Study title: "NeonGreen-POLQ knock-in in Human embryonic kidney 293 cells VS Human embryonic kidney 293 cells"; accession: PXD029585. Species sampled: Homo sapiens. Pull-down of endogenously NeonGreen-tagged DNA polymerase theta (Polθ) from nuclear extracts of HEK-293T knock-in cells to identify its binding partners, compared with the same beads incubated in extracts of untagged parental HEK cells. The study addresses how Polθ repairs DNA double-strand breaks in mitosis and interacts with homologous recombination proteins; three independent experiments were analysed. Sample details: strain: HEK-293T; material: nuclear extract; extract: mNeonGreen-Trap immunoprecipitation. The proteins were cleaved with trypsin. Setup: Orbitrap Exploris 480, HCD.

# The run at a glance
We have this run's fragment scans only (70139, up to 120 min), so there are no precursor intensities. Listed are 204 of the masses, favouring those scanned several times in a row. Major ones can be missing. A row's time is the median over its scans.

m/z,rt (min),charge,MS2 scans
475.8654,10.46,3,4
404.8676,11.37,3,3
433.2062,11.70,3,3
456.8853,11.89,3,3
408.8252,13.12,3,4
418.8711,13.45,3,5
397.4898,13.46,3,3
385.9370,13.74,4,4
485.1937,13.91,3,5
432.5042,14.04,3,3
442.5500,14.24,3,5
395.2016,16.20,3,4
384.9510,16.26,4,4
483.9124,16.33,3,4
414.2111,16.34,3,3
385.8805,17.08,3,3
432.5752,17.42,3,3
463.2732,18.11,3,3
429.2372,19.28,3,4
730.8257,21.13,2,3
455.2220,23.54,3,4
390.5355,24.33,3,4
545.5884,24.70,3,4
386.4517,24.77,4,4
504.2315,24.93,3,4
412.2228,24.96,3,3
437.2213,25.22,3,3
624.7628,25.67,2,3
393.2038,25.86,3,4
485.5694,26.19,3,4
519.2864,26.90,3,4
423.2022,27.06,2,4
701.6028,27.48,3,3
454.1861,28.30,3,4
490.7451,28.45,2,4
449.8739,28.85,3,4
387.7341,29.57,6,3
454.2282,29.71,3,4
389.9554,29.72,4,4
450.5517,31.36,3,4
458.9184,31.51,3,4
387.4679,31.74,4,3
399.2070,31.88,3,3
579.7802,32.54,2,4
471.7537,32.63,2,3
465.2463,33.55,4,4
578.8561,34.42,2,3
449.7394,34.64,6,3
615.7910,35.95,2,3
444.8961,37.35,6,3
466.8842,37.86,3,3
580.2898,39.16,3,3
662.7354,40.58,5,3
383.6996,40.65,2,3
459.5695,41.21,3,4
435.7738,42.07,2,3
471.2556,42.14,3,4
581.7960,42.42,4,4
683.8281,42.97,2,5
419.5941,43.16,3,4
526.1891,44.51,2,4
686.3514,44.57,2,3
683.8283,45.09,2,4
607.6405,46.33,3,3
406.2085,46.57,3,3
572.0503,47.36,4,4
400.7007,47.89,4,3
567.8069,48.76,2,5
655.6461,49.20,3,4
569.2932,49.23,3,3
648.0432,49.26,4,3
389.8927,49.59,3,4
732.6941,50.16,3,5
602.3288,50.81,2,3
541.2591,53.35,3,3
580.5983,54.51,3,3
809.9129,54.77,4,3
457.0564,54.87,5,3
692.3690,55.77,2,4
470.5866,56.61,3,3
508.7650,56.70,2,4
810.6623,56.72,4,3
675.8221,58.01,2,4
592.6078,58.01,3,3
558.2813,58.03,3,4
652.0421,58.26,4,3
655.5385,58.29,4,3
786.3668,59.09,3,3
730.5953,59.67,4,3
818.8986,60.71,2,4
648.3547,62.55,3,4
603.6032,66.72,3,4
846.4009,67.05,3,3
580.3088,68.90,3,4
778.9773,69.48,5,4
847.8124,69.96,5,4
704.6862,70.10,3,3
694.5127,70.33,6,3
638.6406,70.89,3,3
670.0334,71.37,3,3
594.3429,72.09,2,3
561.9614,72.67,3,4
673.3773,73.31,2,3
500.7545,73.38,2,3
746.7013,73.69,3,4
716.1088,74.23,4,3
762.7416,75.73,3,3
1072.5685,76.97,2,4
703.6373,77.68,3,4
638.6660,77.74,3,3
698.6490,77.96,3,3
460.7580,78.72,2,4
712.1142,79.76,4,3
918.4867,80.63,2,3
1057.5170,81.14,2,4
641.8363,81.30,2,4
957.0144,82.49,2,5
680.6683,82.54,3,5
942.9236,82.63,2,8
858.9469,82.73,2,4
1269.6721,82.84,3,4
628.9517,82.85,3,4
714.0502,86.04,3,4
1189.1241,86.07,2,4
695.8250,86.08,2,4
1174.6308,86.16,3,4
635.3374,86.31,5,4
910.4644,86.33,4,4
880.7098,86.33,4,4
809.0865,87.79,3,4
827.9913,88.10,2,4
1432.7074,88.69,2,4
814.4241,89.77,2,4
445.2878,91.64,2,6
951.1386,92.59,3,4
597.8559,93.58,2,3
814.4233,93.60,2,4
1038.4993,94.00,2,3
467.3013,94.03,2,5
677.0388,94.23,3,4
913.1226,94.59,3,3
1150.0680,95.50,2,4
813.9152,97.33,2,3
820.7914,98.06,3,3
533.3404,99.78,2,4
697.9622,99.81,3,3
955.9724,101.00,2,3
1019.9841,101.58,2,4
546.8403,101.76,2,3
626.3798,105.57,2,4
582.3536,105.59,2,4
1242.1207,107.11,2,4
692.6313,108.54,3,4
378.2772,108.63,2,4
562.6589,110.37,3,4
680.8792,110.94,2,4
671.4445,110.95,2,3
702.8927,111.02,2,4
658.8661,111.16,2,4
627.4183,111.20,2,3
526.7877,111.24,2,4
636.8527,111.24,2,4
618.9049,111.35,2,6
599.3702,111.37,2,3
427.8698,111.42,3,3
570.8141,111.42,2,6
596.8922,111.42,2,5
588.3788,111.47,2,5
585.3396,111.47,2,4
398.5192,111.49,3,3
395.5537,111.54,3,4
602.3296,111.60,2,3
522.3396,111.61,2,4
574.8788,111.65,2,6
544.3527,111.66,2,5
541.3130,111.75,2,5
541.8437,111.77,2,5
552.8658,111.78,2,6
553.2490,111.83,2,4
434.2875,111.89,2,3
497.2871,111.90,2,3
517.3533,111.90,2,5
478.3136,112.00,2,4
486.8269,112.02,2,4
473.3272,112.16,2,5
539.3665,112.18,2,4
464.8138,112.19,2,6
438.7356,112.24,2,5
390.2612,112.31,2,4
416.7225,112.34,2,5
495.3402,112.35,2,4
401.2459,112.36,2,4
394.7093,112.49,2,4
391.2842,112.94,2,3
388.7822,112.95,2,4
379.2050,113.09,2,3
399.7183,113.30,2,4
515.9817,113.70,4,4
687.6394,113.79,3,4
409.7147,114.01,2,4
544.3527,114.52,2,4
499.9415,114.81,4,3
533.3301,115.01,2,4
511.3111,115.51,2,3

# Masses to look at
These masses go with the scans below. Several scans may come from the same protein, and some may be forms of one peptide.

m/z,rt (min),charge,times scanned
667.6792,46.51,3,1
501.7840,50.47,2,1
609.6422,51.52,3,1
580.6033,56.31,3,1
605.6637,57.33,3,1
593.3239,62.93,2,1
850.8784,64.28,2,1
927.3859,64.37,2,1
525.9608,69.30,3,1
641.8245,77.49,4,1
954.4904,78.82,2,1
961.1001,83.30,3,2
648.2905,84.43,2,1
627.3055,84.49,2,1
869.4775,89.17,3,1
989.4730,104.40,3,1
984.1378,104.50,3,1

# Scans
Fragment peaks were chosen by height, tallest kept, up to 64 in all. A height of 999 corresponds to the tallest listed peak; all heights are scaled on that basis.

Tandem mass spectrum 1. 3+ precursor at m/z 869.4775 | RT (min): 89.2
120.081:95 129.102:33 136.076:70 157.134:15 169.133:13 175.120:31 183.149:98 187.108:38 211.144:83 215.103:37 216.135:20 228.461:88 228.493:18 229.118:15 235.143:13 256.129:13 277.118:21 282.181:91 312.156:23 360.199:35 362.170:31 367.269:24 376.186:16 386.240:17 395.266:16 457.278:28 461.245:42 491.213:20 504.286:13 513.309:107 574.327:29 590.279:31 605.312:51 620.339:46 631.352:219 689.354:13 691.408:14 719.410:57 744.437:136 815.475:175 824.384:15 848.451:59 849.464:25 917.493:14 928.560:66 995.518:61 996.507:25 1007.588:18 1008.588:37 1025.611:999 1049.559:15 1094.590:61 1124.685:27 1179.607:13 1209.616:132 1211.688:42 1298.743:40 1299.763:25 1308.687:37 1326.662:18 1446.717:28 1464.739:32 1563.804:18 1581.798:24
Assignments: y1 +R = 175.120, y3 +GQ = 360.199, y4 +T = 461.245, y5 +L = 574.327, y6 +G = 631.352, y7 +I = 744.437, y8 +A = 815.475, y9 +L = 928.560, y10 +P = 1025.611, y10 2+ = 513.309, y11 +V = 1124.685, y13 +SS = 1298.743, b2 +SK = 216.135, b4 +GI = 386.240, b5 +A = 457.278, b6 +Y = 620.339, b7 +V = 719.410, b8 +E = 848.451, b9 +F = 995.518, b10 +V = 1094.590, b11 +D = 1209.616, b11 2+ = 605.312, b12 +V = 1308.687, y10-NH3 = 1008.588, b3-NH3 = 256.129, b13-H2O 2+ = 689.354, b14-H2O = 1464.739, b15-H2O = 1563.804, internal PL-CO = 183.149, internal VS = 187.108, internal PL = 211.144, internal VD = 215.103, internal VE = 229.118, internal EF = 277.118, internal PLA = 282.181, internal FVD = 362.170, internal VEF = 376.186, internal PLAI = 395.266, internal EFVD = 491.213, imm F = 120.081, imm Y = 136.076
Assignment: SKGIAYVEFVDVSSVPLAIGLTGQR
P(correct): 99%
From: RNA-binding protein 39 (RBM39, Q14498)

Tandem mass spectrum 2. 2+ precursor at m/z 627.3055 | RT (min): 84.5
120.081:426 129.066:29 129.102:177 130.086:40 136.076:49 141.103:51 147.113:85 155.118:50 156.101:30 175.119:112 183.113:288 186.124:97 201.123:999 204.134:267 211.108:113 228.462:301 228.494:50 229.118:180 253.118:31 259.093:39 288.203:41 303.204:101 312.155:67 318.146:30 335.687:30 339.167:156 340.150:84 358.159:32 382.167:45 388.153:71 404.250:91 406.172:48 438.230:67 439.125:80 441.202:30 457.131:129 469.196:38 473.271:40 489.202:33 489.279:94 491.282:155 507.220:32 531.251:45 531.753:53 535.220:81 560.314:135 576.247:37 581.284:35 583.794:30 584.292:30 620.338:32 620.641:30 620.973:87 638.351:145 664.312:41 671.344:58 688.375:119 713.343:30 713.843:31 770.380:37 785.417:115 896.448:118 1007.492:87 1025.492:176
Assignments: y1 +K = 147.113, y2 +G = 204.134, y3 +V = 303.204, y4 +T = 404.250, y5 +S = 491.282, y6 +F = 638.351, y7 +F = 785.417, y8 +E(-h2o) = 896.448, y9 +E = 1025.492, b2 +DL = 229.118, b3 +E = 358.159, b4 +E(-h2o) = 469.196, y1-H2O = 129.102, y1-NH3 = 130.086, y2-H2O = 186.124, y5-H2O = 473.271, y6-H2O = 620.338, y9-H2O = 1007.492, b2-H2O = 211.108, b3-H2O = 340.150, a2 = 201.123, internal EE(-h2o)F = 388.153, internal EE(-h2o)FF = 535.220, imm F = 120.081
Assignment: DLEE(-h2o)FFSTVGK
P(correct): 80%
Lower-ranked matches: DLE(-h2o)EFFSTVGK [10%]
From: RNA-binding protein 39 (RBM39, Q14498)

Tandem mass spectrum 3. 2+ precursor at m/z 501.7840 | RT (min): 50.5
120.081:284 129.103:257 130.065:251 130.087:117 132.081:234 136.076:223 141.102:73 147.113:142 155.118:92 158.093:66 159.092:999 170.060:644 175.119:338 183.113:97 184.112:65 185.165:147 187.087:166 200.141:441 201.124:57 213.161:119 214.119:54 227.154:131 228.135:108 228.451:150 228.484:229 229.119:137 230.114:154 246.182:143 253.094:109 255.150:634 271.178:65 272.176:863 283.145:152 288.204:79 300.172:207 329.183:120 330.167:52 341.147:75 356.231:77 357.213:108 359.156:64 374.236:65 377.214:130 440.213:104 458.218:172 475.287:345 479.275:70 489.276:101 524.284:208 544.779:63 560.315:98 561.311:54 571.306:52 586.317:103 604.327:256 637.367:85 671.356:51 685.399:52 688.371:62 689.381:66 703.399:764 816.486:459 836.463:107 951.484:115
Assignments: y1 +K = 147.113, y2 +V = 246.182, y3 +Q = 374.236, y4 +T = 475.287, y5 +E = 604.327, y6 +V = 703.399, y7 +L = 816.486, b2 +WL = 300.172, y1-H2O = 129.103, y1-NH3 = 130.087, y3-H2O = 356.231, y3-NH3 = 357.213, y5-H2O = 586.317, y6-H2O = 685.399, a2 = 272.176, internal TQV = 329.183, internal VET = 330.167, internal ETQ-H2O = 341.147, internal ETQ = 359.156, imm W = 159.092
Assignment: WLVETQVK
P(correct): 99%
From: Protein PIMREG (PIMREG, Q9BSJ6)

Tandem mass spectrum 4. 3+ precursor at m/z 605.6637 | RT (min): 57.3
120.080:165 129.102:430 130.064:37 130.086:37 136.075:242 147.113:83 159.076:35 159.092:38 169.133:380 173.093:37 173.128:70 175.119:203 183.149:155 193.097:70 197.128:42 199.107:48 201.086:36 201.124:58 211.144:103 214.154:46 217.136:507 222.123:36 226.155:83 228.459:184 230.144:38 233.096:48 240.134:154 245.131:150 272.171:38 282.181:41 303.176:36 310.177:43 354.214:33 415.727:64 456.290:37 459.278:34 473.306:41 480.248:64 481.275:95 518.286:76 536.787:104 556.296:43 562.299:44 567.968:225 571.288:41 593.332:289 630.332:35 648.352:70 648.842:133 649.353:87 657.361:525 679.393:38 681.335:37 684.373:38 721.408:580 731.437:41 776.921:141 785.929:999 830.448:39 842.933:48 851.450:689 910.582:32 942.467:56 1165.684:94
Assignments: y1 +R = 175.119, y2 +Q = 303.176, y3 +R = 459.278, y3 2+ = 230.144, y6 +ELE = 830.448, y6 2+ = 415.727, y7 2+ +E = 480.248, y8 2+ +L = 536.787, y9 2+ +L = 593.332, y10 2+ +Q = 657.361, y11 2+ +K = 721.408, y11 3+ = 481.275, y12 2+ +E = 785.929, y13 2+ +M = 851.450, y13 3+ = 567.968, b2 +IM = 245.131, b5 +EKQ = 630.332, y4-NH3 = 571.288, y5-NH3 = 684.373, y7-NH3 = 942.467, y10-H2O 2+ = 648.352, y10-NH3 2+ = 648.842, y12-H2O 2+ = 776.921, y13-NH3 2+ = 842.933, a2 = 217.136
Assignment: IMEKQLLEELERQR
P(correct): 99%
From: Arginine and glutamate-rich protein 1 (ARGLU1, Q9NWB6)

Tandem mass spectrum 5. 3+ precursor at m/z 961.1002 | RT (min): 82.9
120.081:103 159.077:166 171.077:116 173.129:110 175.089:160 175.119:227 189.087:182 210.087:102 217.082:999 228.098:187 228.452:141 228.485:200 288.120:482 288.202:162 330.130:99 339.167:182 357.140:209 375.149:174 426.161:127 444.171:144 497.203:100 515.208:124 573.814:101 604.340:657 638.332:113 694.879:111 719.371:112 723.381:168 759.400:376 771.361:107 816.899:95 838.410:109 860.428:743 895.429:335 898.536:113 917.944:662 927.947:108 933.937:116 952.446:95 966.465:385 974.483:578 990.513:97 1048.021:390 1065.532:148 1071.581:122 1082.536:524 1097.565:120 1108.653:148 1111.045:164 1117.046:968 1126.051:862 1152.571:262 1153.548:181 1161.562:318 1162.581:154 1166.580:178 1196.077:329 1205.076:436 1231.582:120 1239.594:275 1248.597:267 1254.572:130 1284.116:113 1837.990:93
Assignments: y1 +R = 175.119, y6 = 604.340, y7 +D = 719.371, y10 +TGI = 990.513, y11 2+ +R = 573.814, y12 2+ +E = 638.332, y13 2+ +L = 694.879, y14 2+ +E = 759.400, y16 2+ +SD = 860.428, y17 2+ +D = 917.944, y18 2+ +L = 974.483, y19 2+ +F = 1048.021, b2 +TD = 217.082, b3 +A = 288.120, b4 +S = 375.149, y20-H3PO4 2+ = 1082.536, y21-H3PO4 2+ = 1126.051, y22-H3PO4 2+ = 1161.562, y23-H3PO4 2+ = 1205.076, y24-H3PO4 2+ = 1248.597, y25-H3PO4 2+ = 1284.116, b4-H2O = 357.140, b5-H2O = 444.171, b6-H2O = 515.208, a2 = 189.087, internal AS = 159.077, imm F = 120.081
Assignment: TDASSASS(ph)FLDSDELERTGIDLGTTGR
P(correct): 90%
Lower-ranked matches: TDASSAS(ph)SFLDSDELERTGIDLGTTGR [5%]
From: RNA-binding protein 39 (RBM39, Q14498)

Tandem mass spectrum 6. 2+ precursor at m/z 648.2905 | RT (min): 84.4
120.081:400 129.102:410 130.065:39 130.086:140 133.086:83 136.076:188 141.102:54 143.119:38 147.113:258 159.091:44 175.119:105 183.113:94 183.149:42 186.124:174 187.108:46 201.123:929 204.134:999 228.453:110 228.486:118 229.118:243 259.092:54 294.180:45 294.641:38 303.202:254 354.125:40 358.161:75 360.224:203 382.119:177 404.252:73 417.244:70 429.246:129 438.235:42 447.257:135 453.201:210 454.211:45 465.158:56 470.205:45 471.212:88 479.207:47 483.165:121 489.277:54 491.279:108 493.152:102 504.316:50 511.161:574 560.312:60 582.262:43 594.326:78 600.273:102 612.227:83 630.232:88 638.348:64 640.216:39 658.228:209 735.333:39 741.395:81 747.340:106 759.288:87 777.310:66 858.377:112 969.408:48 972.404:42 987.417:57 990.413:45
Assignments: y1 +K = 147.113, y2 +G = 204.134, y3 +V = 303.202, y4 +T = 404.252, y5 +S = 491.279, y6 +F = 638.348, b2 +DL = 229.118, b3 +E(al) = 382.119, b4 +E = 511.161, b5 +F = 658.228, y1-H2O = 129.102, y1-NH3 = 130.086, y2-H2O = 186.124, y2-NH3 = 187.108, y10-NH3 2+ = 582.262, b4-H2O = 493.152, b5-H2O = 640.216, a2 = 201.123, a3 = 354.125, a4 = 483.165, a5 = 630.232, imm F = 120.081
Assignment: DLEEFFSTVGK and an aluminium ion in place of three protons (+23.958 Da), position not fixed by the fragments
P(correct): 90%
From: RNA-binding protein 39 (RBM39, Q14498)

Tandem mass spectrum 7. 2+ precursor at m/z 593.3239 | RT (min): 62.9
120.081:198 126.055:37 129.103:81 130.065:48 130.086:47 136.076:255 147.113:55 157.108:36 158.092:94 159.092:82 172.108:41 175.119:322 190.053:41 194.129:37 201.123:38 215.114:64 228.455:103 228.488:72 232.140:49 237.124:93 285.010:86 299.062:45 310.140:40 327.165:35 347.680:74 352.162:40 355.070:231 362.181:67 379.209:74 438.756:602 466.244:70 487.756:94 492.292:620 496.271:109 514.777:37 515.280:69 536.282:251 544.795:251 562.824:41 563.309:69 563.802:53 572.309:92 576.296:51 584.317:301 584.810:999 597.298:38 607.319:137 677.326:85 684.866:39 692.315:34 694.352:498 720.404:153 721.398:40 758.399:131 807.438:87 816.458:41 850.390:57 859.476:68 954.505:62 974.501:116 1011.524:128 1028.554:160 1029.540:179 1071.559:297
Assignments: y1 +R = 175.119, y2 +G = 232.140, y3 +F = 379.209, y4 +I = 492.292, y5 +D = 607.319, y6 +I = 720.404, y7 2+ +R = 438.756, y8 2+ +D = 496.271, y9 2+ +P = 544.795, b3 +PPD = 310.140, b4 +R = 466.244, b6 +ID = 694.352, b6 2+ = 347.680, b7 +I = 807.438, b8 +F = 954.505, b9 +G = 1011.524, y1-H2O = 157.108, y1-NH3 = 158.092, y2-NH3 = 215.114, y3-NH3 = 362.181, y7-NH3 = 859.476, y8-NH3 = 974.501, y8-NH3 2+ = 487.756, y9-NH3 = 1071.559, y9-NH3 2+ = 536.282, b6-NH3 = 677.326, precursor-H2O 2+ = 584.317, precursor-NH3 2+ = 584.810, internal PDRID = 597.298, imm F = 120.081
Assignment: PPDRIDIFGR
P(correct): 99%
From: Arginine and glutamate-rich protein 1 (ARGLU1, Q9NWB6)

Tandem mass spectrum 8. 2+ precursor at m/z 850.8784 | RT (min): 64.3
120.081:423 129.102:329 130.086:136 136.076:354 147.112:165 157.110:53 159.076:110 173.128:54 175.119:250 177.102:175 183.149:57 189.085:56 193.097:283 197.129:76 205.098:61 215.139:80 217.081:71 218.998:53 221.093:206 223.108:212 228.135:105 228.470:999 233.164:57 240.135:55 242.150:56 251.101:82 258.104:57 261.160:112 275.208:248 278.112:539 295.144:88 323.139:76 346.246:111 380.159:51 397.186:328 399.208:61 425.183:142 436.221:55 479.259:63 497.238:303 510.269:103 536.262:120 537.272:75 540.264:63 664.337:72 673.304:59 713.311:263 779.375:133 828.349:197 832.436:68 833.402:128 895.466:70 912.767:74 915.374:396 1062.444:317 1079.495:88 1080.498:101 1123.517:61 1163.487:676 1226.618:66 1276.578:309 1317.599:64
Assignments: y1 +K = 147.112, y2 +K = 275.208, y3 +A = 346.246, y4 +C(triox) = 497.238, y6 +SE = 713.311, y7 +D = 828.349, y8 +S = 915.374, y9 +F = 1062.444, y10 +T = 1163.487, y11 +I = 1276.578, b2 +GY = 221.093, b3 +G = 278.112, b4 +F = 425.183, y1-H2O = 129.102, y1-NH3 = 130.086, a2 = 193.097, a4 = 397.186, internal GF-CO = 177.102, internal SE-CO = 189.085, internal IT-H2O = 197.129, internal GF = 205.098, internal IT = 215.139, internal SE = 217.081, internal FI-CO = 233.164, internal FI = 261.160, imm F = 120.081, imm Y = 136.076
Assignment: GYGFITFSDSEC(triox)AKK
P(correct): 90%
From: RNA-binding protein 39 (RBM39, Q14498)

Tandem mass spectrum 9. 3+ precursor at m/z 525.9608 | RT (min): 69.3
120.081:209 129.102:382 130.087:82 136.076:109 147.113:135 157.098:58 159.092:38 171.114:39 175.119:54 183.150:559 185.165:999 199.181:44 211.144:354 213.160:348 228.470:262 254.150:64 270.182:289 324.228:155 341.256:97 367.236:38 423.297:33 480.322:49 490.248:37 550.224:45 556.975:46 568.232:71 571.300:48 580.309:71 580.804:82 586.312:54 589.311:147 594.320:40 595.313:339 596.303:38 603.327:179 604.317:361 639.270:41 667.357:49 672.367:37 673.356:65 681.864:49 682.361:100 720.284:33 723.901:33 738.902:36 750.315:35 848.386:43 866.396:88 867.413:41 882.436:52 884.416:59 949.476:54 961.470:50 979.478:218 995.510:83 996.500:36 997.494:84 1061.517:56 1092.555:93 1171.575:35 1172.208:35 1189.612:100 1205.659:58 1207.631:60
Assignments: y1 +K = 147.113, y8 = 884.416, y9 +I = 997.494, y11 +PI = 1207.631, y11 2+ = 604.317, y13 2+ +GV = 682.361, y14 2+ +L = 738.902, b2 +VL = 213.160, b3 +G = 270.182, y1-H2O = 129.102, y1-NH3 = 130.087, y5-H2O = 568.232, y6-H2O = 639.270, y8-H2O = 866.396, y9-H2O = 979.478, y9-H2O 2+ = 490.248, y10-H2O = 1092.555, y11-H2O = 1189.612, y11-H2O 2+ = 595.313, y13-H2O 2+ = 673.356, a2 = 185.165, internal GV = 157.098, internal LG = 171.114, internal PI-CO = 183.150, internal PI = 211.144, internal GVP = 254.150, internal PII = 324.228, internal LGVP = 367.236, internal VPII = 423.297
Assignment: VLGVPIIVQASQAEK and an aluminium ion in place of three protons (+23.958 Da), position not fixed by the fragments
P(correct): 90%
From: RNA-binding protein 39 (RBM39, Q14498)

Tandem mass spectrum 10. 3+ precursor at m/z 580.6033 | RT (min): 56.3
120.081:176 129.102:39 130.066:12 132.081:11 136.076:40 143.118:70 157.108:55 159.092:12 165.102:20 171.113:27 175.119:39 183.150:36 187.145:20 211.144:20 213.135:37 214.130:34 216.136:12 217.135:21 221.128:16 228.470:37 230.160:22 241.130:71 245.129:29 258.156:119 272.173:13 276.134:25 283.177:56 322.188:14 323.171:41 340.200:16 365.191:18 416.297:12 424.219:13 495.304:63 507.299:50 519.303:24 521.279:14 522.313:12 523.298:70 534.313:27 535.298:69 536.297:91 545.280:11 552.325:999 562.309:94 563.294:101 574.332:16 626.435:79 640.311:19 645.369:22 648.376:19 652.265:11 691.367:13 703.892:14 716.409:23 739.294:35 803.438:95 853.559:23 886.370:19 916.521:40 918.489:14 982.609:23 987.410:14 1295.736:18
Assignments: y6 = 652.265, y7 +S = 739.294, y8 +F = 886.370, y9 +T = 987.410, b2 +SK = 216.136, b6 = 640.311, y1-H2O = 129.102, imm F = 120.081, imm Y = 136.076
Assignment: SKGYGFITFSDSECAK
P(correct): 90%
From: RNA-binding protein 39 (RBM39, Q14498)

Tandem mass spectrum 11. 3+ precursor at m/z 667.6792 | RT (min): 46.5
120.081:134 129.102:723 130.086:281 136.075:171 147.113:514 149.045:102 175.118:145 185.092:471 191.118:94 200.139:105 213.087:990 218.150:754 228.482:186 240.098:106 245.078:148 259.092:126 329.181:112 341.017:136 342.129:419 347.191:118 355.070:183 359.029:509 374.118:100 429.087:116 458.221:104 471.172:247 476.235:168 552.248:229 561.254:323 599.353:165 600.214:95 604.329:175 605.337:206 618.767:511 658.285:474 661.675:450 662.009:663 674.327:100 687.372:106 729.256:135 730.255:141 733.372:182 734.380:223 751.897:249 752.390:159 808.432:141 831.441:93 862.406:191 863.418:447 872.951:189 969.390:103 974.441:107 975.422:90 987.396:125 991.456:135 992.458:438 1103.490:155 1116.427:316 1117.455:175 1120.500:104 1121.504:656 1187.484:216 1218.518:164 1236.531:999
Assignments: y1 +R = 175.118, y11 2+ = 687.372, y12 2+ +E = 751.897, y13 2+ +I = 808.432, y14 2+ +E = 872.951, b2-NH3 = 240.098, precursor-H2O 3+ = 661.675, precursor-NH3 3+ = 662.009
Assignment: QQEIEEKLIEEETARR
P(correct): 90%
From: Arginine and glutamate-rich protein 1 (ARGLU1, Q9NWB6)

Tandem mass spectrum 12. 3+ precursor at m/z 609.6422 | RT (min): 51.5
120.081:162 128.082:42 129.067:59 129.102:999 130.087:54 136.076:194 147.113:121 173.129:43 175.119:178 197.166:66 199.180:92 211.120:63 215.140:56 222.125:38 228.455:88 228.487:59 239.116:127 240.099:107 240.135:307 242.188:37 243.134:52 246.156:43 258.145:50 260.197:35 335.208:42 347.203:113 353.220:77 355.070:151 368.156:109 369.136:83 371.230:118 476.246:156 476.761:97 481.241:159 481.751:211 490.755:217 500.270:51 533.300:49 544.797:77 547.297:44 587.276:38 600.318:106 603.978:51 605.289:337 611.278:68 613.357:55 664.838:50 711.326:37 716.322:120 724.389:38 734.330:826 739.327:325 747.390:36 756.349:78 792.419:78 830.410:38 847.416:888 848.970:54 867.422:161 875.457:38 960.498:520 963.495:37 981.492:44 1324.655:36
Against scan 11, the neutral mass is about 174.11 Da lighter. The peaks in common include scan 11's y1. Shifted by that mass, divided by the ion's charge: scan 11's y11 2+ to 600.318 (y10 2+ here), y12 2+ to 664.838 (y11 2+ here).
Assignments: y1 +R = 175.119, y2 +A = 246.156, y3 +T = 347.203, y4 +E = 476.246, y5 +E = 605.289, y6 +E = 734.330, y7 +I = 847.416, y8 +L = 960.498, y9 2+ +K = 544.797, y10 2+ +E(-h2o) = 600.318, y11 2+ +E = 664.838, b6 = 739.327, b7 +K = 867.422, b8 2+ +L = 490.755, b9 2+ +I = 547.297, y5-H2O = 587.276, y6-H2O = 716.322, b2-H2O = 239.116, b2-NH3 = 240.099, b3-H2O = 368.156, b3-NH3 = 369.136, b4-H2O = 481.241, b8-H2O 2+ = 481.751, a6 = 711.326, internal EI-CO = 215.140, internal E(-h2o)K-H2O = 222.125, internal E(-h2o)K = 240.135, internal KL = 242.188, internal EI = 243.134, internal E(-h2o)KL-H2O = 335.208, internal E(-h2o)KL = 353.220
Assignment: QQEIEE(-h2o)KLIEEETAR
P(correct): 85%
From: Arginine and glutamate-rich protein 1 (ARGLU1, Q9NWB6)

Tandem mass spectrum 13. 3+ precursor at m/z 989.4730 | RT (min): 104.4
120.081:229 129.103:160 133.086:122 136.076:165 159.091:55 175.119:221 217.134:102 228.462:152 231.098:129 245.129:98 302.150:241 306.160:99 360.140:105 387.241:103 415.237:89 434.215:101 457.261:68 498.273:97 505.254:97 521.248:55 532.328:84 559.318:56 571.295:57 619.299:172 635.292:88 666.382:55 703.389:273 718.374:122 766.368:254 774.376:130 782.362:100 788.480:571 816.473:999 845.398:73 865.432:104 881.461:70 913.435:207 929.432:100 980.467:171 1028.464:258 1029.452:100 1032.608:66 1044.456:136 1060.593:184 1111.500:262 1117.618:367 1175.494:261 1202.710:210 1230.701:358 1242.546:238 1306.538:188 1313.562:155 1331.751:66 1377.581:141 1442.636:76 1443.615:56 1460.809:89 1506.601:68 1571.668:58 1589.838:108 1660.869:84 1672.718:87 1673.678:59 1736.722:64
Assignments: y1 +R = 175.119, y2 +M = 306.160, y3 +Q = 434.215, y4 +A = 505.254, y5 +N = 619.299, y6 +F = 766.368, y7 +F = 913.435, y8 +D = 1028.464, y9 +M(ox) = 1175.494, y10 +M = 1306.538, y11 +A = 1377.581, y12 +E = 1506.601, y14 +TE = 1736.722, b3 2+ +RLY = 217.134, b4 +V = 532.328, b6 +GN = 703.389, b7 +I = 816.473, b8 2+ +P = 457.261, b9 +F = 1060.593, b10 +G = 1117.618, b10 2+ = 559.318, b11 +I = 1230.701, b12 +T = 1331.751, b12 2+ = 666.382, b13 +E = 1460.809, b14 +E = 1589.838, b15 +A = 1660.869, y9-CH4SO = 1111.500, y10-CH4SO = 1242.546, y13-CH4SO = 1571.668, y14-CH4SO = 1672.718, a7 = 788.480, a11 = 1202.710, internal TE = 231.098, internal PF = 245.129, internal PFG = 302.150, internal TEE = 360.140, internal IPFG = 415.237, imm F = 120.081, imm Y = 136.076
Assignment: RLYVGNIPFGITEEAMM(ox)DFFNAQMR
P(correct): 95%
From: Splicing factor U2AF 65 kDa subunit (U2AF2, P26368)

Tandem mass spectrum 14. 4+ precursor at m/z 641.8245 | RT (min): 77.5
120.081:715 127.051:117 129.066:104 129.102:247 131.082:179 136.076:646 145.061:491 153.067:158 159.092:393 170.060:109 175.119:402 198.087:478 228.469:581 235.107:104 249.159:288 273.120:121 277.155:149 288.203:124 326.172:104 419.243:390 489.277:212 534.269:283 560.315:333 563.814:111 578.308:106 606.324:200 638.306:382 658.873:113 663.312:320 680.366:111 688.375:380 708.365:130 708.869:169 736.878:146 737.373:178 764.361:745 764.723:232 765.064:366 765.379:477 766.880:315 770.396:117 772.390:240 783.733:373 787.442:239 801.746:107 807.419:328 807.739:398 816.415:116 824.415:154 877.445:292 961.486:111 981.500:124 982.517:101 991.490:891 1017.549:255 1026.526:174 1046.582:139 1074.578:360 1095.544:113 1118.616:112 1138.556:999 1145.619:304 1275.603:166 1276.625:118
Assignments: y1 +R = 175.119, y2 +L = 288.203, y3 +M = 419.243, y4 +D = 534.269, y5 +E = 663.312, y6 +T = 764.361, y7 +I = 877.445, y8 +N = 991.490, y9 +F = 1138.556, y10 +H = 1275.603, y10 2+ = 638.306, y13 2+ +GSL = 766.880, y14 2+ +V = 816.415, y19 3+ = 764.723, y20 3+ +G = 783.733, y21 3+ +A = 807.419, b2 +GS = 145.061, b4 +AG = 273.120, b8 = 770.396, b2-H2O = 127.051, b3-H2O = 198.087, internal AG = 129.066, internal LY-CO = 249.159, internal LY = 277.155, imm F = 120.081, imm Y = 136.076, y19 3+ 13C = 765.064
Assignment: GSAGPMRLYVGSLHFNITEDMLR
P(correct): 99%
From: RNA-binding protein 39 (RBM39, Q14498)

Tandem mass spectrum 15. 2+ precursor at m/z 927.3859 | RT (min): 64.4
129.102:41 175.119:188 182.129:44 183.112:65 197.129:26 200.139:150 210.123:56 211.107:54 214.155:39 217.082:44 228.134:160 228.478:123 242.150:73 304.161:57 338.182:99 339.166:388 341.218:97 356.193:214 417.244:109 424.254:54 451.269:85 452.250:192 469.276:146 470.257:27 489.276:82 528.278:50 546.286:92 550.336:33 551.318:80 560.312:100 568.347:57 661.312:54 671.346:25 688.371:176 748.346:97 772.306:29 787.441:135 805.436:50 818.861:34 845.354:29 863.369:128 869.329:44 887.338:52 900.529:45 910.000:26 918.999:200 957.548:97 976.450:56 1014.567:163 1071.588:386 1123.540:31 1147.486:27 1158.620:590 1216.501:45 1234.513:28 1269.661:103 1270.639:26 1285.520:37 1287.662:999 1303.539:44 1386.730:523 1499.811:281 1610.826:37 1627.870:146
Assignments: y1 +R = 175.119, y2 +E = 304.161, y3 +L = 417.244, y4 +E = 546.286, y5 +D = 661.312, y6 +S = 748.346, y7 +D(al) = 887.338, y9 +FL = 1147.486, y10 +S = 1234.513, b2 +TD = 217.082, y4-H2O = 528.278, y7-H2O = 869.329, y10-H2O = 1216.501, y11-H2O = 1303.539
Assignment: TDASSASSFLDSDELER + an aluminium ion in place of three protons (+23.958 Da) (site open)
P(correct): 40%
From: RNA-binding protein 39 (RBM39, Q14498), if the peptide is right

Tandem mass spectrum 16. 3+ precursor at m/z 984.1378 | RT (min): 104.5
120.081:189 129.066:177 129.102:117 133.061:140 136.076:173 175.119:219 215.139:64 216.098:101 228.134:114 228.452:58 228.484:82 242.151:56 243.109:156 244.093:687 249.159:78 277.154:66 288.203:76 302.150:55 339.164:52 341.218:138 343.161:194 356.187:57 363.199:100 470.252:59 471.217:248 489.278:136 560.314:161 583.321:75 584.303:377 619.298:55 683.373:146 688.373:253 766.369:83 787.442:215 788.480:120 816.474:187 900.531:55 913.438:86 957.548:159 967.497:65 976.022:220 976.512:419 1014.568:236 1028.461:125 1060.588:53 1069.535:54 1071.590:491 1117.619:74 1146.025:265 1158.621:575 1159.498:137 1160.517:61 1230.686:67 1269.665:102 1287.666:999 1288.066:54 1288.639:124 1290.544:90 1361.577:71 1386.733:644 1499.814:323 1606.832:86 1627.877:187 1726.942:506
Relative to scan 13, this peptide measures about 16.01 Da lighter. The peaks in common include scan 13's b9, b10, b11, y1, y5, y6, y7 and y8. Moved by the same mass: scan 13's y9 to 1159.498, y10 to 1290.544, y11 to 1361.577.
Assignments: y1 +R = 175.119, y5 = 619.298, y6 +F = 766.369, y7 +F = 913.438, y8 +D = 1028.461, y9 +M = 1159.498, y10 +M = 1290.544, y11 +A = 1361.577, b7 = 816.474, b9 +PF = 1060.588, b10 +G = 1117.619, b11 +I = 1230.686, a7 = 788.480, imm F = 120.081, imm Y = 136.076
Assignment: RLYVGNIPFGITEEAMMDFFNAQMR
P(correct): 90%
From: Splicing factor U2AF 65 kDa subunit (U2AF2, P26368)

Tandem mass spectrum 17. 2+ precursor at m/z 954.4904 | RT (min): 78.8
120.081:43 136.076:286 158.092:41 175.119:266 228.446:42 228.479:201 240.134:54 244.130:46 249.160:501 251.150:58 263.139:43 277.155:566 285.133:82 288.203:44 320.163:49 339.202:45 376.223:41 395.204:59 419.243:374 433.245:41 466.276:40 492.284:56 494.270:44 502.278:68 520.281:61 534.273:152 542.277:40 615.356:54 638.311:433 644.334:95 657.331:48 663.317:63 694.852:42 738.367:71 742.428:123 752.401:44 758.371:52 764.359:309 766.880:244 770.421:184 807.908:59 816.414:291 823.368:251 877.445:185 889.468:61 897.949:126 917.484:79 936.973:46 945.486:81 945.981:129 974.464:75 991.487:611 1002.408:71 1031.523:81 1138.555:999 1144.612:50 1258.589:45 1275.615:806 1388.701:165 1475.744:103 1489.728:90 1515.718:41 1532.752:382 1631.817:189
Compared with scan 14, this peptide measures about 656.30 Da lighter. The peaks in common include scan 14's y6, y7, y8, y9, y10, y10 2+, y13 2+ and y14 2+.
Assignments: y1 +R = 175.119, y2 +L = 288.203, y3 +M = 419.243, y4 +D = 534.273, y5 +E = 663.317, y6 +T = 764.359, y7 +I = 877.445, y8 +N = 991.487, y9 +F = 1138.555, y10 +H = 1275.615, y10 2+ = 638.311, y11 +L = 1388.701, y11 2+ = 694.852, y12 +S = 1475.744, y12 2+ = 738.367, y13 +G = 1532.752, y13 2+ = 766.880, y14 +V = 1631.817, y14 2+ = 816.414, y15 2+ +Y = 897.949, b2 +LY = 277.155, b3 +V = 376.223, b4 +G = 433.245, b5 +S = 520.281, b7 +LH = 770.421, b8 +F = 917.484, b9 +N = 1031.523, b10 +I = 1144.612, b13 +TED = 1489.728, y1-NH3 = 158.092, y8-NH3 = 974.464, y10-NH3 = 1258.589, y13-NH3 = 1515.718, y13-NH3 2+ = 758.371, y14-NH3 2+ = 807.908, b6-H2O = 615.356, b7-H2O = 752.401, a2 = 249.160, a5 = 492.284, a7 = 742.428, precursor-H2O 2+ = 945.486, precursor-NH3 2+ = 945.981, internal VGS = 244.130, internal LH = 251.150, internal YV = 263.139, internal HF = 285.133, internal YVG = 320.163, internal GSLH = 395.204, imm F = 120.081, imm Y = 136.076
Assignment: LYVGSLHFNITEDMLR
P(correct): 99%
From: RNA-binding protein 39 (RBM39, Q14498) (or a close relative)

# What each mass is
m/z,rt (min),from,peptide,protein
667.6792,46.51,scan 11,QQEIEEKLIEEETARR,ARGLU1
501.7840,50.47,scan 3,WLVETQVK,PIMREG
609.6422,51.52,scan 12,QQEIEE(-h2o)KLIEEETAR,ARGLU1
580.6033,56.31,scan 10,SKGYGFITFSDSECAK,RBM39
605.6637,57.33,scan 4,IMEKQLLEELERQR,ARGLU1
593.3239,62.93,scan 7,PPDRIDIFGR,ARGLU1
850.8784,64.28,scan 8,GYGFITFSDSEC(triox)AKK,RBM39
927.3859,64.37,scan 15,TDASSASSFLDSDELER + an aluminium ion in place of three protons (+23.958 Da) (site open) (only a guess),"RBM39, if the peptide is right"
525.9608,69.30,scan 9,"VLGVPIIVQASQAEK plus an aluminium ion in place of three protons (+23.958 Da), site not determined",RBM39
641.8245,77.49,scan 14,GSAGPMRLYVGSLHFNITEDMLR,RBM39
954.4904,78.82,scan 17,LYVGSLHFNITEDMLR,RBM39 (or a close relative)
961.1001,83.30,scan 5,TDASSASS(ph)FLDSDELERTGIDLGTTGR (site uncertain),RBM39
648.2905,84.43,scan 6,DLEEFFSTVGK + an aluminium ion in place of three protons (+23.958 Da) (site open),RBM39
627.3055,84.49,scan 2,DLEE(-h2o)FFSTVGK (site uncertain),RBM39
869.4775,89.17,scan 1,SKGIAYVEFVDVSSVPLAIGLTGQR,RBM39
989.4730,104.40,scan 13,RLYVGNIPFGITEEAMM(ox)DFFNAQMR,U2AF2
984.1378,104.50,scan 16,RLYVGNIPFGITEEAMMDFFNAQMR,U2AF2

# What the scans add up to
- Scans 1, 2, 5, 6, 8, 9, 10, 14 and 17: 8 peptides of RNA-binding protein 39 (RBM39, Q14498). These scans cover residues 168-178, 193-232, 245-267, 290-306 and 330-356 of its 530 residues. 1 of the peptides could also come from a close relative. Scan 15 may belong here too.
- Scans 4, 7, 11 and 12: 4 peptides of Arginine and glutamate-rich protein 1 (ARGLU1, Q9NWB6). These scans cover residues 78-87, 118-133 and 167-180 of its 273 residues.